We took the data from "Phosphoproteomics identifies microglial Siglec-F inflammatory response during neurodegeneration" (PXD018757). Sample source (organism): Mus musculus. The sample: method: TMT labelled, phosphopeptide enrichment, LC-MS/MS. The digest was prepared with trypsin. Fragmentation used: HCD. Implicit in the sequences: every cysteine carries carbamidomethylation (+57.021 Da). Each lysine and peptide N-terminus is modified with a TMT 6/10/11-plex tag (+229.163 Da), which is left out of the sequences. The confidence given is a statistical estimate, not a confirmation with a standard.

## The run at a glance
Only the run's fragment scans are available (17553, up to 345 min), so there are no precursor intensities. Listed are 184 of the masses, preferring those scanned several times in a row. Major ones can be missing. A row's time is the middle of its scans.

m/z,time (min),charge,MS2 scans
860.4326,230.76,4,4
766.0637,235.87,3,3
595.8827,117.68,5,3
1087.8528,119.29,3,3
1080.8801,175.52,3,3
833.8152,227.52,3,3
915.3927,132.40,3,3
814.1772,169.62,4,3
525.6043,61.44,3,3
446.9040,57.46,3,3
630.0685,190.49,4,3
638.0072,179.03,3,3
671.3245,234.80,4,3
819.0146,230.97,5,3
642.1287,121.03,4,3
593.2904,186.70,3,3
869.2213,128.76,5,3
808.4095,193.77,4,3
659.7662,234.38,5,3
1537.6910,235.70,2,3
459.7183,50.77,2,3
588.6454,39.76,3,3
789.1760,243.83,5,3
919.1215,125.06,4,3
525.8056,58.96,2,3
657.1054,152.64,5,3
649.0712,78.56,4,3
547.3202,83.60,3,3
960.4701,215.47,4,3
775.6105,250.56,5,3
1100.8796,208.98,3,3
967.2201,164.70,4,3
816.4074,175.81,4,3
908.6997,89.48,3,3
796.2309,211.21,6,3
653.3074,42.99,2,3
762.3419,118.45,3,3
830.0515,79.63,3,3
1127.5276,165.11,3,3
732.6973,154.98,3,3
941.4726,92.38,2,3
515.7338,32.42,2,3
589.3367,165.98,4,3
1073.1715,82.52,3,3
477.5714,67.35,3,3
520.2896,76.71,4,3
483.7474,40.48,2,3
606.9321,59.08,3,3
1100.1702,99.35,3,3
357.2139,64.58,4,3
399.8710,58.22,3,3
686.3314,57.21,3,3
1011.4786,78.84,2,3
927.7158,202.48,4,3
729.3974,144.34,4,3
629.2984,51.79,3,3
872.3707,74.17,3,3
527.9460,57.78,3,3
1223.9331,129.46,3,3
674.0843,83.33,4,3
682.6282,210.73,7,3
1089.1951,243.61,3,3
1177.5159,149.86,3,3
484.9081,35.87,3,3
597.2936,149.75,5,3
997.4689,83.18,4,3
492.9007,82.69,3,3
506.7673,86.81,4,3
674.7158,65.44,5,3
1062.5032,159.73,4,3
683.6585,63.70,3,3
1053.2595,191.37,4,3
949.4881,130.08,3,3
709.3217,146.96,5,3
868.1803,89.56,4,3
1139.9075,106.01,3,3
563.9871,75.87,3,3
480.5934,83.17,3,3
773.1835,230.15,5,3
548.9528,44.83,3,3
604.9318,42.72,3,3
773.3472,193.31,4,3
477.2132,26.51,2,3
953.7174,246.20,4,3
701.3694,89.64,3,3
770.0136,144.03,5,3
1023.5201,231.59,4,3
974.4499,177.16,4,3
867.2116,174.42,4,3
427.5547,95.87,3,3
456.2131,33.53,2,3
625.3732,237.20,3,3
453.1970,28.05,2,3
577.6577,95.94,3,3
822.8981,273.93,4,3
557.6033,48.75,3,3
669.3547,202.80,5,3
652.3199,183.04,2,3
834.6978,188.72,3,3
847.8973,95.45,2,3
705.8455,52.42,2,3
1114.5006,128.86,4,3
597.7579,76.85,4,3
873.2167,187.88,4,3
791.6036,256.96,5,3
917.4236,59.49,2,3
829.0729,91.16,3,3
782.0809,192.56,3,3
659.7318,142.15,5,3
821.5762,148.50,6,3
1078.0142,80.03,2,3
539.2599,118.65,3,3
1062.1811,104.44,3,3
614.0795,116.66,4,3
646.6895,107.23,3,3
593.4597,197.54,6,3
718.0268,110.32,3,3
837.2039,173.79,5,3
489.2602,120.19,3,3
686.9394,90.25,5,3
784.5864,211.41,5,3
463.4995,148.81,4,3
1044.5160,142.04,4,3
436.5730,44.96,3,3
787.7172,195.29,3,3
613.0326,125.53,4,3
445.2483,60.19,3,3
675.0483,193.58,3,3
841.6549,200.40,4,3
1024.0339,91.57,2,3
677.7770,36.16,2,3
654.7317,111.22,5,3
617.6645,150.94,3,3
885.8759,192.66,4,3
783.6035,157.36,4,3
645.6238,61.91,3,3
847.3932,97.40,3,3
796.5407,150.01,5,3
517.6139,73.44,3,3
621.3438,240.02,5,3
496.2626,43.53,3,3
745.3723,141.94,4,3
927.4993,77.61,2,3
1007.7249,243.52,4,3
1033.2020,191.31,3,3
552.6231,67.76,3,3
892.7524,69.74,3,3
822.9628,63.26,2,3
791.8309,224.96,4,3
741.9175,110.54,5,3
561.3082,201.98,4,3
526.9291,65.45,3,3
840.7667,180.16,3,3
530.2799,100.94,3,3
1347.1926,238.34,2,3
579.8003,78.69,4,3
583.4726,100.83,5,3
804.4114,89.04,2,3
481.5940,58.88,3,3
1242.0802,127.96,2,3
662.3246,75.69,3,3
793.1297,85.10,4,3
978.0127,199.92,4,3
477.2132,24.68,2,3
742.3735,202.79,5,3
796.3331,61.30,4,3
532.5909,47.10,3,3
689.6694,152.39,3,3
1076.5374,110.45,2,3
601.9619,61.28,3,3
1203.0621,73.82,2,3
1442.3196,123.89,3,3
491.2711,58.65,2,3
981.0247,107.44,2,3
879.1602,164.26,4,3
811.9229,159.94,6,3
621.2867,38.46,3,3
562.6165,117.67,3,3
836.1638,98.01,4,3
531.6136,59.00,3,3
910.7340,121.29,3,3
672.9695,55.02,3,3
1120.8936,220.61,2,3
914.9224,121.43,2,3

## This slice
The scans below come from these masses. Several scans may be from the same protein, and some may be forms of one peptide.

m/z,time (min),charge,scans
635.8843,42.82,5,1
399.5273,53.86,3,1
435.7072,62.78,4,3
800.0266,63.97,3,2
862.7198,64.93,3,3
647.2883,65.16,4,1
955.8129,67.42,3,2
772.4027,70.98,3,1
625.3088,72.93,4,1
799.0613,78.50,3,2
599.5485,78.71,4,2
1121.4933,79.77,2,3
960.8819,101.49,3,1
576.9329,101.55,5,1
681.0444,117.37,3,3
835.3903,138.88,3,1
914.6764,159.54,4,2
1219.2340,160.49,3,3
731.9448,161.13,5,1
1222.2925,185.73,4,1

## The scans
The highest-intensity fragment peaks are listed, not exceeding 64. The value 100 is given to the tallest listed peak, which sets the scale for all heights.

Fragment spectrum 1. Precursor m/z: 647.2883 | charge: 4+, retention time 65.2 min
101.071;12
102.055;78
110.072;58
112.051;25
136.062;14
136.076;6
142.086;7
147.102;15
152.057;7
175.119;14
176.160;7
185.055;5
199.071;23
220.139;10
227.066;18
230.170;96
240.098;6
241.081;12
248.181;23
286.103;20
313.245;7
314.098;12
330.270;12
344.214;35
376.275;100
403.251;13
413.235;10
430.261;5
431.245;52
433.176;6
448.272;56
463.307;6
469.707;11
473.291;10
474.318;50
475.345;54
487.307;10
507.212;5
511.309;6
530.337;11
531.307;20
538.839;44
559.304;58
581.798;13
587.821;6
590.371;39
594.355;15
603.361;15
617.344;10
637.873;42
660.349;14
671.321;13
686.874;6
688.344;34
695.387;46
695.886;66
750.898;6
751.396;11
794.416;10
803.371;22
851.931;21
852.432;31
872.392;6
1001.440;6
Possible sequences:
1. NSQEDS[Phospho]EDS[Phospho]EEKDVK, probability 90%
Source protein: Nuclear ubiquitous casein and cyclin-dependent kinase substrate 1 (Nucks1, Q80XU3)
Fragment assignments: 376.275 (y1); 475.345 (y2); 590.371 (y3); 474.318 (y4²⁺); 538.839 (y5²⁺); 603.361 (y6²⁺); 344.214 (b1); 431.245 (b2); 559.304 (b3); 688.344 (b4); 803.371 (b5); 594.355 (y6-H2O²⁺); 637.873 (y7-H3PO4²⁺); 695.387 (y8-H3PO4²⁺); 413.235 (b2-H2O); 671.321 (b4-NH3); 872.392 (b6-H3PO4); 1001.440 (b7-H3PO4); 403.251 (a2); 531.307 (a3); 660.349 (a4); 473.291 (internal-KD); 487.307 (internal-EK); 101.071 (imm Q); 102.055 (imm E); 230.170 (cleaved tag); 695.886 (y8-H3PO4²⁺+i)

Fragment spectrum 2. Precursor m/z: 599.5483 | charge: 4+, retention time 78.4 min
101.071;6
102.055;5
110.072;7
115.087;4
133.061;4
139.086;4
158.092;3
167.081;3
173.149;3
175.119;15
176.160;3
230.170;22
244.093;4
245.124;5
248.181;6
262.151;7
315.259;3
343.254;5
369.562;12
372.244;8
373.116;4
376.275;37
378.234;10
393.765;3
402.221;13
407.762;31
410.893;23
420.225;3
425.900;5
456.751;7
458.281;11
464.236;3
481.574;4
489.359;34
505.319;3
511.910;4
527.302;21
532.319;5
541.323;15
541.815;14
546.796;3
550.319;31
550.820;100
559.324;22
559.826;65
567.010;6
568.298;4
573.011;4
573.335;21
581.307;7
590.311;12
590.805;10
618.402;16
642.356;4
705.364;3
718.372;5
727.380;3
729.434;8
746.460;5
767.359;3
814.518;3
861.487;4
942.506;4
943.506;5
Possible sequences:
1. SKS[Phospho]APTS[Phospho]PCDQELK, probability 30%
2. S[Phospho]KSAPTS[Phospho]PCDQELK, probability 30%
3. SKS[Phospho]APT[Phospho]SPCDQELK, probability 20%
4. S[Phospho]KSAPT[Phospho]SPCDQELK, probability 15%
Same sequence; the site is what is uncertain.
Source protein: Protein kinase C epsilon type (Prkce, P16054)
Fragment assignments (first sequence): 376.275 (y1); 489.359 (y2); 618.402 (y3); 746.460 (y4); 861.487 (y5); 456.751 (b4²⁺); 729.434 (y4-NH3); 372.244 (b3-H3PO4²⁺); 814.518 (b4-H3PO4); 407.762 (b4-H3PO4²⁺); 546.796 (b6-H2O²⁺); 590.311 (b7-H3PO4²⁺); 373.116 (internal-PCD); 101.071 (imm Q); 102.055 (imm E); 230.170 (cleaved tag)

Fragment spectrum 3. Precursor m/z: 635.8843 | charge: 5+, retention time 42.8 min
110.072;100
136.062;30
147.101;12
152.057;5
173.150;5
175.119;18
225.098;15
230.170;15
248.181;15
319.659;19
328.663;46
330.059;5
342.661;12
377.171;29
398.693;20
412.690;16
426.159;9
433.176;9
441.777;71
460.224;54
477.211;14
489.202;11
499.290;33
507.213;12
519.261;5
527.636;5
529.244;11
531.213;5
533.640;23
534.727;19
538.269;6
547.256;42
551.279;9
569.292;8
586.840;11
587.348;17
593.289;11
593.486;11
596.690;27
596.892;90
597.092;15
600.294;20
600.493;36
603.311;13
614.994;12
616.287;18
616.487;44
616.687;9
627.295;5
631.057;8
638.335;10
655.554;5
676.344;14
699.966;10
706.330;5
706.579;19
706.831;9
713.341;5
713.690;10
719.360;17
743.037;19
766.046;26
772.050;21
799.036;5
Possible sequences:
1. DDSHS[Phospho]AEDS[Phospho]EDEKDDHKNVR, probability 98%
Source protein: Nuclear ubiquitous casein and cyclin-dependent kinase substrate 1 (Nucks1, Q80XU3)
Fragment assignments: 175.119 (y1); 441.777 (y5²⁺); 499.290 (y6²⁺); 533.640 (y9³⁺); 614.994 (y11³⁺); 460.224 (b2); 547.256 (b3); 342.661 (b4²⁺); 426.159 (b5²⁺); 529.244 (b3-H2O); 377.171 (b5-H3PO4²⁺); 412.690 (b6-H3PO4²⁺); 477.211 (b7-H3PO4²⁺); 534.727 (b8-H3PO4²⁺); 519.261 (a3); 616.287 (prec-H3PO4⁵⁺); 110.072 (imm H); 230.170 (cleaved tag); 616.487 (prec-H3PO4⁵⁺+i); 616.687 (prec-H3PO4⁵⁺+2i)

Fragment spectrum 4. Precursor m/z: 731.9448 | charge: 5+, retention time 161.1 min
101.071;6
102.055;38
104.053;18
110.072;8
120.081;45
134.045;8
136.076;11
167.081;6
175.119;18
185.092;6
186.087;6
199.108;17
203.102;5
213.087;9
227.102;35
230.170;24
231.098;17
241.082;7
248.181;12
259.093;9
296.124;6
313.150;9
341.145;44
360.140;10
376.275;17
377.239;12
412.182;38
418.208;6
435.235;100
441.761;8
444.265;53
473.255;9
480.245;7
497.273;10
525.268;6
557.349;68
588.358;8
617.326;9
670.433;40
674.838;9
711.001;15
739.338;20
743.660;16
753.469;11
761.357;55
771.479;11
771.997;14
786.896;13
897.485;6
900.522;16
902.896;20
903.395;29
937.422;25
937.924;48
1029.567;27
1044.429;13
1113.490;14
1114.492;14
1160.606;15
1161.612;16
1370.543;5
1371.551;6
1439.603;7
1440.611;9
Possible sequences:
1. VDIITEEMPENALPS[Phospho]DEDDKDPNDPYR, probability 99%
Source protein: AP-3 complex subunit delta-1 (Ap3d1, O54774)
Fragment assignments: 175.119 (y1); 435.235 (y3); 761.357 (y6); 617.326 (y8²⁺); 674.838 (y9²⁺); 444.265 (b2); 557.349 (b3); 670.433 (b4); 771.479 (b5); 900.522 (b6); 1029.567 (b7); 1160.606 (b8); 418.208 (y3-NH3); 937.422 (y14-H3PO4²⁺); 753.469 (b5-H2O); 185.092 (internal-DP-CO); 186.087 (internal-NA); 199.108 (internal-PE-CO); 203.102 (internal-TE-CO); 213.087 (internal-DP); 227.102 (internal-PE); 231.098 (internal-TE); 241.082 (internal-EE-H2O); 259.093 (internal-EE); 341.145 (internal-PEN); 360.140 (internal-TEE); 412.182 (internal-PENA); 525.268 (internal-PENAL); 102.055 (imm E); 104.053 (imm M); 136.076 (imm Y); 230.170 (cleaved tag); 937.924 (y14-H3PO4²⁺+i); 1161.612 (b8+i)

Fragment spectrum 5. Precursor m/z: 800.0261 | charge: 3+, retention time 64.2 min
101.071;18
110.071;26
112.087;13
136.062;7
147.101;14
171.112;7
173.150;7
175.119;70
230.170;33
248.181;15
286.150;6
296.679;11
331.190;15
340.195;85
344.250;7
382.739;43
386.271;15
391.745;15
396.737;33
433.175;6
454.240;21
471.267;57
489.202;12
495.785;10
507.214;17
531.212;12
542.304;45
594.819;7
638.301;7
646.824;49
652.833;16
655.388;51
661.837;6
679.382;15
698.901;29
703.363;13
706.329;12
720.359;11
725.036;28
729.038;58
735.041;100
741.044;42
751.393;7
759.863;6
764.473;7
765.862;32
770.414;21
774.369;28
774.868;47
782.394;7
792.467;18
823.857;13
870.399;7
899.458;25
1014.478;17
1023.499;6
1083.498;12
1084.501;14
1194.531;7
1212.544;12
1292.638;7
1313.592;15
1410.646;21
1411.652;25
Possible sequences:
1. RHS[Phospho]SLPTES[Phospho]DEDIAPAQR, probability 70%
2. RHSS[Phospho]LPTES[Phospho]DEDIAPAQR, probability 25%
Same sequence; the site is what is uncertain.
Source protein: AP-3 complex subunit delta-1 (Ap3d1, O54774)
Fragment assignments (first sequence): 175.119 (y1); 471.267 (y4); 542.304 (y5); 655.388 (y6); 770.414 (y7); 899.458 (y8); 1014.478 (y9); 386.271 (b1); 286.150 (y2-NH3); 454.240 (y4-NH3); 1083.498 (y10-H3PO4); 1212.544 (y11-H3PO4); 1313.592 (y12-H3PO4); 1410.646 (y13-H3PO4); 296.679 (b3-H3PO4²⁺); 679.382 (b4-H3PO4); 340.195 (b4-H3PO4²⁺); 792.467 (b5-H3PO4); 396.737 (b5-H3PO4²⁺); 495.785 (b7-H3PO4²⁺); 101.071 (imm Q); 110.071 (imm H); 112.087 (imm R-NH3); 230.170 (cleaved tag); 1084.501 (y10-H3PO4+i); 1411.652 (y13-H3PO4+i)

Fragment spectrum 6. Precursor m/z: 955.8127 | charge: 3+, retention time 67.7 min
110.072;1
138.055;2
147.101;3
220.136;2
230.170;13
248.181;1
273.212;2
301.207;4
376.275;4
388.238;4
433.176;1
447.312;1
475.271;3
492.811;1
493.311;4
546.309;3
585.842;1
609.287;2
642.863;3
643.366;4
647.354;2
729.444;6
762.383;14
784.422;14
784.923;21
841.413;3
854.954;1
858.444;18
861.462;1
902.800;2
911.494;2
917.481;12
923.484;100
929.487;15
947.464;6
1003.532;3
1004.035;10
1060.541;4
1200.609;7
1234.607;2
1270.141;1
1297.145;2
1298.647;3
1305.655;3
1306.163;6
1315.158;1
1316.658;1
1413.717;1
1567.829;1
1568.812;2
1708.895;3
Possible sequences:
1. ASSATDGQLAS[Phospho]PGENGEVRPGQAK, probability 99%
Source protein: Protein kinase C epsilon type (Prkce, P16054)
Fragment assignments: 376.275 (y1); 447.312 (y2); 729.444 (y5); 492.811 (y7²⁺); 585.842 (y9²⁺); 642.863 (y10²⁺); 1567.829 (y13); 784.422 (y13²⁺); 301.207 (b1); 388.238 (b2); 475.271 (b3); 546.309 (b4); 647.354 (b5); 762.383 (b6); 947.464 (b8); 1060.541 (b9); 1003.532 (y18-H3PO4²⁺); 1200.609 (b11-H3PO4); 273.212 (a1); 230.170 (cleaved tag); 643.366 (y10²⁺+i); 784.923 (y13²⁺+i)

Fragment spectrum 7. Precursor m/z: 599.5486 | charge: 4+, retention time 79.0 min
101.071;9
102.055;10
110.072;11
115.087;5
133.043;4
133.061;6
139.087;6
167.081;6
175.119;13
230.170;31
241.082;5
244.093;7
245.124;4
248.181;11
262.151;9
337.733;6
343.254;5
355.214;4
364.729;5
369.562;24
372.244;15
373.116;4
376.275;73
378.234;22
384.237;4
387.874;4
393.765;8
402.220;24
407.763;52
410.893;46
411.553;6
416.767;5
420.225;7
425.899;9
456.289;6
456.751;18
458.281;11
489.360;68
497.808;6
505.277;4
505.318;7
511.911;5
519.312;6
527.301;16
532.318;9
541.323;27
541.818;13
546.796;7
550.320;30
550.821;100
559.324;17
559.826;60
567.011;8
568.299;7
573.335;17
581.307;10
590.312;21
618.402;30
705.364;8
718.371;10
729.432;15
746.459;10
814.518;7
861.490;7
Possible sequences:
1. SKS[Phospho]APTS[Phospho]PCDQELK, probability 50%
2. SKS[Phospho]APT[Phospho]SPCDQELK, probability 35%
3. S[Phospho]KSAPTS[Phospho]PCDQELK, probability 10%
4. S[Phospho]KSAPT[Phospho]SPCDQELK, probability 5%
Same sequence; the site is what is uncertain.
Source protein: Protein kinase C epsilon type (Prkce, P16054)
Fragment assignments (first sequence): 376.275 (y1); 489.360 (y2); 618.402 (y3); 746.459 (y4); 861.490 (y5); 337.733 (b2²⁺); 456.751 (b4²⁺); 505.277 (b5²⁺); 729.432 (y4-NH3); 364.729 (y4-H2O²⁺); 372.244 (b3-H3PO4²⁺); 814.518 (b4-H3PO4); 407.763 (b4-H3PO4²⁺); 456.289 (b5-H3PO4²⁺); 546.796 (b6-H2O²⁺); 590.312 (b7-H3PO4²⁺); 373.116 (internal-PCD); 101.071 (imm Q); 102.055 (imm E); 133.043 (imm C(cam)); 230.170 (cleaved tag)

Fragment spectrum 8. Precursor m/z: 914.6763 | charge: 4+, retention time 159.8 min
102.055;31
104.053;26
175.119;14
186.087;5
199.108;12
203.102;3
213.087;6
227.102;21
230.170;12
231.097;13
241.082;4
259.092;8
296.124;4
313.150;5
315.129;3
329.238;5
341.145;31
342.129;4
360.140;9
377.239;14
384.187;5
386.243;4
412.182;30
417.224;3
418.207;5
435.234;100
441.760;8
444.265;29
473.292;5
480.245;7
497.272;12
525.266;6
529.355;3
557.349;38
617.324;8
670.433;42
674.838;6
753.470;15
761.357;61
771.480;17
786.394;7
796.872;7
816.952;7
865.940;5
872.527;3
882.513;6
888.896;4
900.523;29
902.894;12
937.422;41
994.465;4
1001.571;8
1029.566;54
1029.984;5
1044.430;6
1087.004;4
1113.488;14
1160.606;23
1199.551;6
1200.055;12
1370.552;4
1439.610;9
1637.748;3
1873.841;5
The same neutral mass as scan 4, in a different charge state. Recurring here: scan 4's b6, b7, b8, y1, y3, y6, y8²⁺ and y9²⁺.
Possible sequences:
1. VDIITEEMPENALPS[Phospho]DEDDKDPNDPYR, probability 99%
Source protein: AP-3 complex subunit delta-1 (Ap3d1, O54774)
Fragment assignments: 175.119 (y1); 435.234 (y3); 761.357 (y6); 617.324 (y8²⁺); 674.838 (y9²⁺); 796.872 (y11²⁺); 329.238 (b1); 444.265 (b2); 557.349 (b3); 670.433 (b4); 771.480 (b5); 900.523 (b6); 1029.566 (b7); 1160.606 (b8); 417.224 (y3-H2O); 418.207 (y3-NH3); 888.896 (y13-H3PO4²⁺); 1873.841 (y14-H3PO4); 937.422 (y14-H3PO4²⁺); 1199.551 (y19-H3PO4²⁺); 753.470 (b5-H2O); 882.513 (b6-H2O); 529.355 (a3); 872.527 (a6); 1001.571 (a7); 186.087 (internal-NA); 199.108 (internal-PE-CO); 203.102 (internal-TE-CO); 213.087 (internal-DP); 227.102 (internal-PE); 231.097 (internal-TE); 241.082 (internal-EE-H2O); 259.092 (internal-EE); 315.129 (internal-ENA); 341.145 (internal-PEN); 342.129 (internal-TEE-H2O); 360.140 (internal-TEE); 412.182 (internal-PENA); 473.292 (internal-DK); 525.266 (internal-PENAL); 102.055 (imm E); 104.053 (imm M); 230.170 (cleaved tag); 1200.055 (y19-H3PO4²⁺+i)

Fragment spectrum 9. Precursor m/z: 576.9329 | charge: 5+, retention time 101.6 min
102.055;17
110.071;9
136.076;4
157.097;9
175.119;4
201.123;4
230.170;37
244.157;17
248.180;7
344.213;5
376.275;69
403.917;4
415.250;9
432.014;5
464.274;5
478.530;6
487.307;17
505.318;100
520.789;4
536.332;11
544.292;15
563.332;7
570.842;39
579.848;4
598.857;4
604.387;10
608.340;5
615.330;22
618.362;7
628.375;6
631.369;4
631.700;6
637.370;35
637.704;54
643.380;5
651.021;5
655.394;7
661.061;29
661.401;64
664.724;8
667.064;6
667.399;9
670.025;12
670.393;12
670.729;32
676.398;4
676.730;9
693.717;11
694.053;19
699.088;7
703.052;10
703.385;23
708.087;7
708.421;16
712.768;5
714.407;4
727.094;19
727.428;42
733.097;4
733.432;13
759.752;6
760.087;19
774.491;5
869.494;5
Possible sequences:
1. NAEAVKS[Phospho]PEKEGVLGVEK, probability 99%
Source protein: AP-3 complex subunit delta-1 (Ap3d1, O54774)
Fragment assignments: 376.275 (y1); 505.318 (y2); 604.387 (y3); 774.491 (y5); 344.213 (b1); 415.250 (b2); 544.292 (b3); 615.330 (b4); 536.332 (b6²⁺); 651.021 (b11³⁺); 670.025 (b12³⁺); 703.052 (b13³⁺); 759.752 (b15³⁺); 487.307 (y2-H2O); 244.157 (y2-H2O²⁺); 570.842 (b7-H3PO4²⁺); 157.097 (internal-GV); 869.494 (internal-PEKEGV); 102.055 (imm E); 230.170 (cleaved tag); 703.385 (b13³⁺+i)

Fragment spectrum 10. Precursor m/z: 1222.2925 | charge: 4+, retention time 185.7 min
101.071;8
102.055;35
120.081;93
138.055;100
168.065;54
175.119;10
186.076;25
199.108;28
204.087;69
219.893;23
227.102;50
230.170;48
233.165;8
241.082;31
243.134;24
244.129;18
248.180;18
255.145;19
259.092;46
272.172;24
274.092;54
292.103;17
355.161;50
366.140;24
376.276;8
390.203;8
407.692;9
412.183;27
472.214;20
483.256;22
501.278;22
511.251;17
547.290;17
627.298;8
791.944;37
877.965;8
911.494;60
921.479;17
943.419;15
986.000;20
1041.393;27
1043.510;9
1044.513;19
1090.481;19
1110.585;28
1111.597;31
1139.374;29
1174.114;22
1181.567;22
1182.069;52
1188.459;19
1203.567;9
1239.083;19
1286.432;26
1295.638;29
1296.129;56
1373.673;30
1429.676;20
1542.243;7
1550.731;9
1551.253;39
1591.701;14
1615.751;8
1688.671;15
Possible sequences:
1. TSES[Phospho]S[Phospho]EEFLEEEPEQGVIDFEDESGDKDAQPALETQPR, probability 80%
Source protein: Soluble lamin-associated protein of 75 kDa (Fam169a, Q5XG69), if the peptide is right
Fragment assignments: 175.119 (y1); 272.172 (y2); 501.278 (y4); 911.494 (y8); 1110.585 (y10); 791.944 (y12²⁺); 877.965 (y14²⁺); 921.479 (y15²⁺); 986.000 (y16²⁺); 1043.510 (y17²⁺); 1181.567 (y19²⁺); 1239.083 (y20²⁺); 1295.638 (y21²⁺); 1373.673 (y23²⁺); 1550.731 (y26²⁺); 547.290 (b3); 1139.374 (b7); 1286.432 (b8); 255.145 (y2-NH3); 1542.243 (y26-NH3²⁺); 1041.393 (b7-H3PO4); 1188.459 (b8-H3PO4); 1688.671 (b12-H3PO4); 355.161 (internal-PEQ); 390.203 (internal-EFL); 412.183 (internal-PEQG); 511.251 (internal-PEQGV); 101.071 (imm Q); 102.055 (imm E); 120.081 (imm F); 230.170 (cleaved tag); 1111.597 (y10+i); 1182.069 (y19²⁺+i); 1296.129 (y21²⁺+i)

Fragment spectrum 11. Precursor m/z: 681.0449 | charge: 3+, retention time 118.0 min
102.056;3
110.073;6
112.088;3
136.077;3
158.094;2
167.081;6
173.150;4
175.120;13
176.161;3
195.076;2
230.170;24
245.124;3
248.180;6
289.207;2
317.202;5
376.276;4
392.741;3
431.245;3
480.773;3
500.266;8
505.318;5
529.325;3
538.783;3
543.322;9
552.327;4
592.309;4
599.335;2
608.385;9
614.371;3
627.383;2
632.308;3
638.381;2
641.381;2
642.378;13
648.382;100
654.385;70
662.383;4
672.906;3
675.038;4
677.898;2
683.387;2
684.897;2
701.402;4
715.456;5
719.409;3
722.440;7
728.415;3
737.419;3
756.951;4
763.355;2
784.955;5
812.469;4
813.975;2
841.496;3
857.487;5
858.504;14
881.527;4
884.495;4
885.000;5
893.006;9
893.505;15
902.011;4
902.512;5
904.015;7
Possible sequences:
1. SNS[Phospho]VEKPVSSLLSR, probability 99%
Source protein: Ena/VASP-like protein (Evl, P70429)
Fragment assignments: 175.120 (y1); 662.383 (y6); 858.504 (y8); 608.385 (y9²⁺); 672.906 (y10²⁺); 722.440 (y11²⁺); 317.202 (b1); 431.245 (b2); 592.309 (b6²⁺); 158.094 (y1-NH3); 245.124 (y2-NH3); 756.951 (y12-H3PO4²⁺); 813.975 (y13-H3PO4²⁺); 500.266 (b3-H3PO4); 599.335 (b4-H3PO4); 543.322 (b6-H3PO4²⁺); 641.381 (b8-H3PO4²⁺); 684.897 (b9-H3PO4²⁺); 728.415 (b10-H3PO4²⁺); 784.955 (b11-H3PO4²⁺); 841.496 (b12-H3PO4²⁺); 289.207 (a1); 648.382 (prec-H3PO4³⁺); 675.038 (prec-H2O³⁺); 102.056 (imm E); 112.088 (imm R-NH3); 230.170 (cleaved tag)

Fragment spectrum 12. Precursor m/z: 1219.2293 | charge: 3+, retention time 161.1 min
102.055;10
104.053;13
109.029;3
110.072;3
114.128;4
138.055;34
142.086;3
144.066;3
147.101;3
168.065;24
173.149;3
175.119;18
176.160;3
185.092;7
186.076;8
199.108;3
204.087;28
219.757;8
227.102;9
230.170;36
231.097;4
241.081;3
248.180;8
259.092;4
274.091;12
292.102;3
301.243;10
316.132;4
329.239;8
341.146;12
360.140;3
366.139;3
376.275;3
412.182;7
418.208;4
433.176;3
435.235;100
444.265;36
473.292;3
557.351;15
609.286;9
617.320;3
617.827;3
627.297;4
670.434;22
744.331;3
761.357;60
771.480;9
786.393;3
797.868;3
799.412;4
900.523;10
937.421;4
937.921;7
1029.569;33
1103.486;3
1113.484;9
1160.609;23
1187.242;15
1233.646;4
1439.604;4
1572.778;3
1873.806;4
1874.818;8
Same neutral mass as scan 8, in a different charge state. The peaks in common include that scan's b5, b6, b7, b8, y1, y3, y6 and y8²⁺.
Possible sequences:
1. VDIITEEMPENALPS[Phospho]DEDDKDPNDPYR, probability 99%
Source protein: AP-3 complex subunit delta-1 (Ap3d1, O54774)
Fragment assignments: 175.119 (y1); 435.235 (y3); 761.357 (y6); 1233.646 (y8); 617.320 (y8²⁺); 329.239 (b1); 444.265 (b2); 557.351 (b3); 670.434 (b4); 771.480 (b5); 900.523 (b6); 1029.569 (b7); 1160.609 (b8); 418.208 (y3-NH3); 744.331 (y6-NH3); 937.421 (y14-H3PO4²⁺); 301.243 (a1); 199.108 (internal-PE-CO); 227.102 (internal-PE); 231.097 (internal-TE); 241.081 (internal-EE-H2O); 259.092 (internal-EE); 341.146 (internal-PEN); 360.140 (internal-TEE); 412.182 (internal-PENA); 473.292 (internal-DK); 102.055 (imm E); 104.053 (imm M); 230.170 (cleaved tag); 617.827 (y8²⁺+i); 937.921 (y14-H3PO4²⁺+i)

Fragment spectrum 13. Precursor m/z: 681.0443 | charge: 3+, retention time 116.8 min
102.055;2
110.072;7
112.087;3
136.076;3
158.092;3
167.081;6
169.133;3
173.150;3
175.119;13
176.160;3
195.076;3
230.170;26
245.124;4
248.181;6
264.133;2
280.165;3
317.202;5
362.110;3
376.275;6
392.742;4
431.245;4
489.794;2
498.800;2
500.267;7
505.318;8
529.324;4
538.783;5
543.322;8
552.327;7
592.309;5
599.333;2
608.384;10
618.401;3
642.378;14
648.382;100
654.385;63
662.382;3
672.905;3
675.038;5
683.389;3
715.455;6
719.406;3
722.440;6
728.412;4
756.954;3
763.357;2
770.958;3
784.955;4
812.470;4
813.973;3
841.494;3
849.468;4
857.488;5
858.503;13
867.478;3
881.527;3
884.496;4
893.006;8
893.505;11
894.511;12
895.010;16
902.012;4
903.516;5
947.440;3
The same precursor as scan 11. The peaks in common include scan 11's b2, b6²⁺, y1, y6, y8, y9²⁺, y10²⁺ and y11²⁺.
Possible sequences:
1. SNS[Phospho]VEKPVSSLLSR, probability 99%
Source protein: Ena/VASP-like protein (Evl, P70429)
Fragment assignments: 175.119 (y1); 662.382 (y6); 858.503 (y8); 608.384 (y9²⁺); 672.905 (y10²⁺); 722.440 (y11²⁺); 317.202 (b1); 431.245 (b2); 592.309 (b6²⁺); 158.092 (y1-NH3); 245.124 (y2-NH3); 756.954 (y12-H3PO4²⁺); 813.973 (y13-H3PO4²⁺); 500.267 (b3-H3PO4); 599.333 (b4-H3PO4); 543.322 (b6-H3PO4²⁺); 728.412 (b10-H3PO4²⁺); 784.955 (b11-H3PO4²⁺); 648.382 (prec-H3PO4³⁺); 675.038 (prec-H2O³⁺); 102.055 (imm E); 112.087 (imm R-NH3); 230.170 (cleaved tag)

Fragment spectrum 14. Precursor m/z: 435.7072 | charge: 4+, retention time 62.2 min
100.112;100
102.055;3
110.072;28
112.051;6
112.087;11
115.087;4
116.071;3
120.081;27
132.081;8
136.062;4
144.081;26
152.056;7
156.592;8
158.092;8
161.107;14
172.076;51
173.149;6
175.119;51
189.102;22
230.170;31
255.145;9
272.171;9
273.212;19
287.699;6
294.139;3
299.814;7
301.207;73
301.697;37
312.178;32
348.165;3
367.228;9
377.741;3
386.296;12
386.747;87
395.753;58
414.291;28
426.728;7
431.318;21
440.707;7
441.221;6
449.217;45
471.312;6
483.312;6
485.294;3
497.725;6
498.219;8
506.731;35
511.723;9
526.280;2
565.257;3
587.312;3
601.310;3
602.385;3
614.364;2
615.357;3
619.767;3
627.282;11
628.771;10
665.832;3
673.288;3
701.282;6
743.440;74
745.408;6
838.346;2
Possible sequences:
1. ALS[Phospho]FDNRGEEHR, probability 99%
Source protein: Protein kinase C epsilon type (Prkce, P16054)
Fragment assignments: 175.119 (y1); 312.178 (y2); 156.592 (y2²⁺); 441.221 (y3); 627.282 (y5); 449.217 (y7²⁺); 299.814 (y7³⁺); 506.731 (y8²⁺); 301.207 (b1); 414.291 (b2); 158.092 (y1-NH3); 440.707 (y7-NH3²⁺); 497.725 (y8-H2O²⁺); 498.219 (y8-NH3²⁺); 483.312 (b3-H3PO4); 745.408 (b5-H3PO4); 601.310 (b9-H3PO4²⁺); 665.832 (b10-H3PO4²⁺); 273.212 (a1); 386.296 (a2); 102.055 (imm E); 110.072 (imm H); 112.087 (imm R-NH3); 120.081 (imm F); 230.170 (cleaved tag)

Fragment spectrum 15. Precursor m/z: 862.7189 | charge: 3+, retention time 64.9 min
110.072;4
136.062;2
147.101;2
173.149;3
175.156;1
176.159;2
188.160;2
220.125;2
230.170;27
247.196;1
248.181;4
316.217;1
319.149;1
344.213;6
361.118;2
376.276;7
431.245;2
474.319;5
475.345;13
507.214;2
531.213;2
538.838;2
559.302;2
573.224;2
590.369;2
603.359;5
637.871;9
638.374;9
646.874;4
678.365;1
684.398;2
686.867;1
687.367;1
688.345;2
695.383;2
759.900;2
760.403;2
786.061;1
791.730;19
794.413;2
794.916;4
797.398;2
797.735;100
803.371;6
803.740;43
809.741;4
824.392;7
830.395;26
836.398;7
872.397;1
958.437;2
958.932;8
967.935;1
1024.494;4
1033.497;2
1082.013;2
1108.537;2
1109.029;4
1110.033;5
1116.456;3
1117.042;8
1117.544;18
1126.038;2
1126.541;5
The same neutral mass as scan 1, in a different charge state and at about the same time. The peaks in common include scan 1's b4, b5, y1, y2, y3, y4²⁺, y5²⁺ and y6²⁺.
Possible sequences:
1. NSQEDS[Phospho]EDS[Phospho]EEKDVK, probability 99%
Source protein: Nuclear ubiquitous casein and cyclin-dependent kinase substrate 1 (Nucks1, Q80XU3)
Fragment assignments: 376.276 (y1); 475.345 (y2); 590.369 (y3); 474.319 (y4²⁺); 538.838 (y5²⁺); 603.359 (y6²⁺); 344.213 (b1); 431.245 (b2); 559.302 (b3); 688.345 (b4); 803.371 (b5); 637.871 (y7-H3PO4²⁺); 695.383 (y8-H3PO4²⁺); 759.900 (y9-H3PO4²⁺); 872.397 (b6-H3PO4); 1116.456 (b8-H3PO4); 316.217 (a1); 230.170 (cleaved tag); 638.374 (y7-H3PO4²⁺+i); 760.403 (y9-H3PO4²⁺+i)

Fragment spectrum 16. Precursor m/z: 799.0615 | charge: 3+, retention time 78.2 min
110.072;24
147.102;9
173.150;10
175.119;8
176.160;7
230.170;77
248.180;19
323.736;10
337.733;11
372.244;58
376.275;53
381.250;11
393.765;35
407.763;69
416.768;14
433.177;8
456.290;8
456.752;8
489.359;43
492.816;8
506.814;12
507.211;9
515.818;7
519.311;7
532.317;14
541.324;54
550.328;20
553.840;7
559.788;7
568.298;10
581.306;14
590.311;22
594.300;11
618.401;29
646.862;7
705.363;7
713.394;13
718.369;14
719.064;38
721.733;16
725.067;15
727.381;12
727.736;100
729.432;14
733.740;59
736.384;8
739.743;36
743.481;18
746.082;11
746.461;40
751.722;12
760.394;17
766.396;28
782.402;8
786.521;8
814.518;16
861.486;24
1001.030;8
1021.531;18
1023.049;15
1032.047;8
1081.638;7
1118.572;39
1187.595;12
Possible sequences:
1. SKS[Phospho]APTS[Phospho]PCDQELK, probability 90%
2. S[Phospho]KSAPTS[Phospho]PCDQELK, probability 5%
Same sequence; the site is what is uncertain.
Source protein: Protein kinase C epsilon type (Prkce, P16054)
Fragment assignments (first sequence): 376.275 (y1); 489.359 (y2); 618.401 (y3); 746.461 (y4); 861.486 (y5); 1118.572 (y7); 559.788 (y7²⁺); 337.733 (b2²⁺); 456.752 (b4²⁺); 729.432 (y4-NH3); 1187.595 (y8-H3PO4); 594.300 (y8-H3PO4²⁺); 743.481 (b3-H3PO4); 372.244 (b3-H3PO4²⁺); 814.518 (b4-H3PO4); 407.763 (b4-H3PO4²⁺); 456.290 (b5-H3PO4²⁺); 506.814 (b6-H3PO4²⁺); 590.311 (b7-H3PO4²⁺); 766.396 (prec-H3PO4³⁺); 230.170 (cleaved tag)

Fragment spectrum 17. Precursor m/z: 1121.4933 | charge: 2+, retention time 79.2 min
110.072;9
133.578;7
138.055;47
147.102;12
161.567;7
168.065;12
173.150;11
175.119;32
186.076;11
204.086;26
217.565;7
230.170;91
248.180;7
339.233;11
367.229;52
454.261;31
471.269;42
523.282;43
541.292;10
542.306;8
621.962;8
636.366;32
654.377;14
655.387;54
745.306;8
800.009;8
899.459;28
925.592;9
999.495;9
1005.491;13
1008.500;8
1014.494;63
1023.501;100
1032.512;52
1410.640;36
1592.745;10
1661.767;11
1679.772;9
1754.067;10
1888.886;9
Possible sequences:
1. HSSLPT[Phospho]ES[Phospho]DEDIAPAQR, probability 90%
2. HSS[Phospho]LPTES[Phospho]DEDIAPAQR, probability 5%
Same sequence; the site is what is uncertain.
Source protein: AP-3 complex subunit delta-1 (Ap3d1, O54774)
Fragment assignments (first sequence): 175.119 (y1); 471.269 (y4); 542.306 (y5); 655.387 (y6); 899.459 (y8); 1014.494 (y9); 367.229 (b1); 454.261 (b2); 541.292 (b3); 654.377 (b4); 523.282 (b3-H2O); 636.366 (b4-H2O); 745.306 (b11-H3PO4²⁺); 339.233 (a1); 110.072 (imm H); 230.170 (cleaved tag)

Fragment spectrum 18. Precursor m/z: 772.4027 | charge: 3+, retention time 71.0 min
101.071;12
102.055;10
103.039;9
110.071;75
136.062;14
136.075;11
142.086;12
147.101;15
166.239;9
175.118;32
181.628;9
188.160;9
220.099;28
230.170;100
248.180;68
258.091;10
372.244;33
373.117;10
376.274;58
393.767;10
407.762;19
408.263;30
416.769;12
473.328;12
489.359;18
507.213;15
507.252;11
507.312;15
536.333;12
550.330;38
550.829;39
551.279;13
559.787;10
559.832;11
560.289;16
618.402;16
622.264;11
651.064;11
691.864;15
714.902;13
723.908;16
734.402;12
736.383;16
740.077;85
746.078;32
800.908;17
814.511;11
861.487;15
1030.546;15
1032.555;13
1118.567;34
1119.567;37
Possible sequences:
1. SKS[Phospho]APTSPCDQELK, probability 50%
2. S[Phospho]KSAPTSPCDQELK, probability 40%
3. SKSAPTS[Phospho]PCDQELK, probability 10%
Same sequence; the site is what is uncertain.
Source protein: Protein kinase C epsilon type (Prkce, P16054)
Fragment assignments (first sequence): 376.274 (y1); 489.359 (y2); 618.402 (y3); 861.487 (y5); 1118.567 (y7); 559.787 (y7²⁺); 551.279 (y7-NH3²⁺); 372.244 (b3-H3PO4²⁺); 814.511 (b4-H3PO4); 407.762 (b4-H3PO4²⁺); 550.330 (b7-H3PO4²⁺); 736.383 (b10-H3PO4²⁺); 373.117 (internal-PCD); 101.071 (imm Q); 102.055 (imm E); 230.170 (cleaved tag); 550.829 (b7-H3PO4²⁺+i); 1119.567 (y7+i)

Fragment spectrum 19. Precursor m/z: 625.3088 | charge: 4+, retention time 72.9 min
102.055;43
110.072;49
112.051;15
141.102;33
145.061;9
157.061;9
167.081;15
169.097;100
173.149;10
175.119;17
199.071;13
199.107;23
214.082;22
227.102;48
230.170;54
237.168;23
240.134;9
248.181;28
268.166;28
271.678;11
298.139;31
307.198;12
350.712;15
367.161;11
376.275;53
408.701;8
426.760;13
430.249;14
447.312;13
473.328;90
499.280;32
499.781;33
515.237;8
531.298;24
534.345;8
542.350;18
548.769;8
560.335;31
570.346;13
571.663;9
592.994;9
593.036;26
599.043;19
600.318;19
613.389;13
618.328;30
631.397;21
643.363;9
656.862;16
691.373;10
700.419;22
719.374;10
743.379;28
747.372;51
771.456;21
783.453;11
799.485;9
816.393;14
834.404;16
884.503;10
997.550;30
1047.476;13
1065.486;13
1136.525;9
Possible sequences:
1. AETSESSGSAPAVPEASAS[Phospho]PK, probability 99%
Source protein: Methyl-CpG-binding protein 2 (Mecp2, Q9Z2D6)
Fragment assignments: 376.275 (y1); 473.328 (y2); 237.168 (y2²⁺); 430.249 (b2); 531.298 (b3); 618.328 (b4); 747.372 (b5); 834.404 (b6); 1065.486 (b9); 1136.525 (b10); 542.350 (y3-H3PO4); 271.678 (y3-H3PO4²⁺); 613.389 (y4-H3PO4); 307.198 (y4-H3PO4²⁺); 700.419 (y5-H3PO4); 350.712 (y5-H3PO4²⁺); 771.456 (y6-H3PO4); 997.550 (y8-H3PO4); 499.280 (y8-H3PO4²⁺); 600.318 (b4-H2O); 816.393 (b6-H2O); 1047.476 (b9-H2O); 719.374 (a5); 240.134 (internal-APA); 268.166 (internal-PAV); 298.139 (internal-PEA); 102.055 (imm E); 230.170 (cleaved tag); 499.781 (y8-H3PO4²⁺+i)

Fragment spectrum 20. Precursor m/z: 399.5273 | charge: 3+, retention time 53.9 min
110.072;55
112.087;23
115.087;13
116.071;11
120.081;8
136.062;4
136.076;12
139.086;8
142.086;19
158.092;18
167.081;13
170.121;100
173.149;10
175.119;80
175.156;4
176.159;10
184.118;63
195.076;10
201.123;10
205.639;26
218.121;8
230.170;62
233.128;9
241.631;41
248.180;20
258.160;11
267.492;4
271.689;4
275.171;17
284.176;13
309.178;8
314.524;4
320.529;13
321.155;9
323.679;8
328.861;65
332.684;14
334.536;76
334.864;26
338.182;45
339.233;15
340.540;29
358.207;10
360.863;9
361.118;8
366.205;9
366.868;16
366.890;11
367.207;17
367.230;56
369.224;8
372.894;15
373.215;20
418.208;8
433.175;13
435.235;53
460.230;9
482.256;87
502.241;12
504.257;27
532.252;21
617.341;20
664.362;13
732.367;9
Possible sequences:
1. HDLS[Phospho]PYR, probability 99%
Source protein: Cell cycle and apoptosis regulator protein 2 (Ccar2, Q8VDP4)
Fragment assignments: 175.119 (y1); 338.182 (y2); 435.235 (y3); 218.121 (y3²⁺); 367.230 (b1); 184.118 (b1²⁺); 482.256 (b2); 241.631 (b2²⁺); 158.092 (y1-NH3); 321.155 (y2-NH3); 418.208 (y3-NH3); 504.257 (y4-H3PO4); 617.341 (y5-H3PO4); 309.178 (y5-H3PO4²⁺); 732.367 (y6-H3PO4); 664.362 (b4-H3PO4); 332.684 (b4-H3PO4²⁺); 339.233 (a1); 366.868 (prec-H3PO4³⁺); 110.072 (imm H); 112.087 (imm R-NH3); 136.076 (imm Y); 230.170 (cleaved tag)

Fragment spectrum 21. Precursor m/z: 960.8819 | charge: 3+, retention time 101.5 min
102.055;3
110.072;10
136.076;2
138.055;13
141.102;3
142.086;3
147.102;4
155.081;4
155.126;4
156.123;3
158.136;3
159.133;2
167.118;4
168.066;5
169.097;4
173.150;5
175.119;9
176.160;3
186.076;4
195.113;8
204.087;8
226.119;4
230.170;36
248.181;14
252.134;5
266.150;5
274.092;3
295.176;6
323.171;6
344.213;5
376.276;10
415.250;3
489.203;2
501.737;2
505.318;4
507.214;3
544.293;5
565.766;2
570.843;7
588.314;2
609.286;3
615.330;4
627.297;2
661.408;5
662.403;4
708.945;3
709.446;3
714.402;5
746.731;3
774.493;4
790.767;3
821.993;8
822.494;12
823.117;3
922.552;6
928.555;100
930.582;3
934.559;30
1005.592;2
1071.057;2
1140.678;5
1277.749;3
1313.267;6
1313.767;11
The same neutral mass as scan 9, in a different charge state and at about the same time. The peaks in common include that scan's b1, b2, b3, b4, y1, y2 and y5.
Possible sequences:
1. NAEAVKS[Phospho]PEKEGVLGVEK, probability 99%
Source protein: AP-3 complex subunit delta-1 (Ap3d1, O54774)
Fragment assignments: 376.276 (y1); 505.318 (y2); 661.408 (y4); 774.493 (y5); 930.582 (y7); 708.945 (y9²⁺); 821.993 (y11²⁺); 344.213 (b1); 415.250 (b2); 544.293 (b3); 615.330 (b4); 714.402 (b5); 1140.678 (b7-H3PO4); 570.843 (b7-H3PO4²⁺); 102.055 (imm E); 230.170 (cleaved tag); 709.446 (y9²⁺+i); 822.494 (y11²⁺+i)

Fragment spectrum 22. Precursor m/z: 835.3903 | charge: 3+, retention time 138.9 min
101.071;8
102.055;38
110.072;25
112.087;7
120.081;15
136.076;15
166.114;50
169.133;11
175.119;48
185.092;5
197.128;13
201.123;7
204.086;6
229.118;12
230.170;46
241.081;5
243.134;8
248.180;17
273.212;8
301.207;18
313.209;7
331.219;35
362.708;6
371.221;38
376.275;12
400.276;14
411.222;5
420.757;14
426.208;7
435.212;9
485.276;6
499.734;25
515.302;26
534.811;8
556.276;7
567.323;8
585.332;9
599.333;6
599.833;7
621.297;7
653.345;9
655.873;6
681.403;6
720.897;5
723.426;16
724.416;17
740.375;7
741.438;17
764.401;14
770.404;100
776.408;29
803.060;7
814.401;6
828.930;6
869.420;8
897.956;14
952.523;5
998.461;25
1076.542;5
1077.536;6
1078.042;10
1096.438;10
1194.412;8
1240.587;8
Possible sequences:
1. AVDS[Phospho]S[Phospho]SEEIEVEVPVVDRR, probability 45%
2. AVDS[Phospho]SS[Phospho]EEIEVEVPVVDRR, probability 35%
3. AVDSS[Phospho]S[Phospho]EEIEVEVPVVDRR, probability 20%
Same sequence; the site is what is uncertain.
Source protein: Soluble lamin-associated protein of 75 kDa (Fam169a, Q5XG69)
Fragment assignments (first sequence): 175.119 (y1); 331.219 (y2); 166.114 (y2²⁺); 741.438 (y6); 371.221 (y6²⁺); 420.757 (y7²⁺); 485.276 (y8²⁺); 534.811 (y9²⁺); 599.333 (y10²⁺); 655.873 (y11²⁺); 301.207 (b1); 400.276 (b2); 515.302 (b3); 1194.412 (b8); 313.209 (y2-H2O); 723.426 (y6-H2O); 724.416 (y6-NH3); 362.708 (y6-NH3²⁺); 952.523 (y8-NH3); 776.408 (y13-NH3²⁺); 1096.438 (b8-H3PO4); 273.212 (a1); 411.222 (internal-PVVD); 567.323 (internal-PVVDR); 102.055 (imm E); 112.087 (imm R-NH3); 230.170 (cleaved tag); 599.833 (y10²⁺+i)

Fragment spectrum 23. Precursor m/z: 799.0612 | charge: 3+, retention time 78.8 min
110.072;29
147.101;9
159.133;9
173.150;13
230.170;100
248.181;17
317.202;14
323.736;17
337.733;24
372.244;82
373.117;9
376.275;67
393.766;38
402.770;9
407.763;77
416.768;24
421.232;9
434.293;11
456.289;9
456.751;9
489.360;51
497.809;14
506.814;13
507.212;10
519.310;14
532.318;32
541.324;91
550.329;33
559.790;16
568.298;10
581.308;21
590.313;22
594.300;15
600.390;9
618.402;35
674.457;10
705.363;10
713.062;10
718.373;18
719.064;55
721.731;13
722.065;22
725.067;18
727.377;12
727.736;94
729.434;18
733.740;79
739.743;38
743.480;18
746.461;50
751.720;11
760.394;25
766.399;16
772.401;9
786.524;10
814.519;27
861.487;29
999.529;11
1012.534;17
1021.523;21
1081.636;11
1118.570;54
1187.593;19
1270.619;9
Same precursor as scan 16. The peaks in common include scan 16's b4²⁺, y1, y2, y3, y4, y5, y7 and y7²⁺.
Possible sequences:
1. SKS[Phospho]APTS[Phospho]PCDQELK, probability 99%
Source protein: Protein kinase C epsilon type (Prkce, P16054)
Fragment assignments: 376.275 (y1); 489.360 (y2); 618.402 (y3); 746.461 (y4); 861.487 (y5); 1021.523 (y6); 1118.570 (y7); 559.790 (y7²⁺); 317.202 (b1); 674.457 (b2); 337.733 (b2²⁺); 421.232 (b3²⁺); 456.751 (b4²⁺); 600.390 (y3-H2O); 729.434 (y4-NH3); 1187.593 (y8-H3PO4); 594.300 (y8-H3PO4²⁺); 743.480 (b3-H3PO4); 372.244 (b3-H3PO4²⁺); 814.519 (b4-H3PO4); 407.763 (b4-H3PO4²⁺); 456.289 (b5-H3PO4²⁺); 506.814 (b6-H3PO4²⁺); 590.313 (b7-H3PO4²⁺); 766.399 (prec-H3PO4³⁺); 373.117 (internal-PCD); 230.170 (cleaved tag)

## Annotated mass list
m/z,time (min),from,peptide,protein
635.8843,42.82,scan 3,DDSHS[Phospho]AEDS[Phospho]EDEKDDHKNVR,Nucks1
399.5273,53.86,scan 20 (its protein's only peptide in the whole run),HDLS[Phospho]PYR,Ccar2 (rests on one peptide)
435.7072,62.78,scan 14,ALS[Phospho]FDNRGEEHR,Prkce
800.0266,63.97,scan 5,RHS[Phospho]SLPTES[Phospho]DEDIAPAQR (site uncertain),Ap3d1
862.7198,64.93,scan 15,NSQEDS[Phospho]EDS[Phospho]EEKDVK,Nucks1
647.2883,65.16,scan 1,NSQEDS[Phospho]EDS[Phospho]EEKDVK,Nucks1
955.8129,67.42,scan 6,ASSATDGQLAS[Phospho]PGENGEVRPGQAK,Prkce
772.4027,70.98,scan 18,SKS[Phospho]APTSPCDQELK (site uncertain),Prkce
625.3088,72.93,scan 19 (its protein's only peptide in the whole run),AETSESSGSAPAVPEASAS[Phospho]PK,Mecp2 (rests on one peptide)
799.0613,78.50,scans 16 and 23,SKS[Phospho]APTS[Phospho]PCDQELK,Prkce
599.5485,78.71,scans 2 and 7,SKS[Phospho]APTS[Phospho]PCDQELK (site uncertain),Prkce
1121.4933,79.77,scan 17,HSSLPT[Phospho]ES[Phospho]DEDIAPAQR (site uncertain),Ap3d1
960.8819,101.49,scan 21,NAEAVKS[Phospho]PEKEGVLGVEK,Ap3d1
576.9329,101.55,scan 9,NAEAVKS[Phospho]PEKEGVLGVEK,Ap3d1
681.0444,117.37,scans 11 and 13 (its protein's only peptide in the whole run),SNS[Phospho]VEKPVSSLLSR,Evl (rests on one peptide)
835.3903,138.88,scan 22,AVDS[Phospho]S[Phospho]SEEIEVEVPVVDRR (site uncertain),Fam169a
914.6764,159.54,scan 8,VDIITEEMPENALPS[Phospho]DEDDKDPNDPYR,Ap3d1
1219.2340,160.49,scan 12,VDIITEEMPENALPS[Phospho]DEDDKDPNDPYR,Ap3d1
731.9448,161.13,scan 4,VDIITEEMPENALPS[Phospho]DEDDKDPNDPYR,Ap3d1
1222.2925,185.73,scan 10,TSES[Phospho]S[Phospho]EEFLEEEPEQGVIDFEDESGDKDAQPALETQPR (uncertain),"Fam169a, if the peptide is right"

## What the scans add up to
- Scans 1, 3 and 15: 2 peptides of Nuclear ubiquitous casein and cyclin-dependent kinase substrate 1 (Nucks1, Q80XU3). These scans cover residues 53-67 and 71-90 of its 234 residues.
- Scans 2, 6, 7, 14, 16, 18 and 23: 3 peptides of Protein kinase C epsilon type (Prkce, P16054). These scans cover residues 344-357 and 366-401 of its 737 residues.
- Scans 4, 5, 8, 9, 12, 17 and 21: 4 peptides of AP-3 complex subunit delta-1 (Ap3d1, O54774). These scans cover residues 752-796 and 819-836 of its 1199 residues.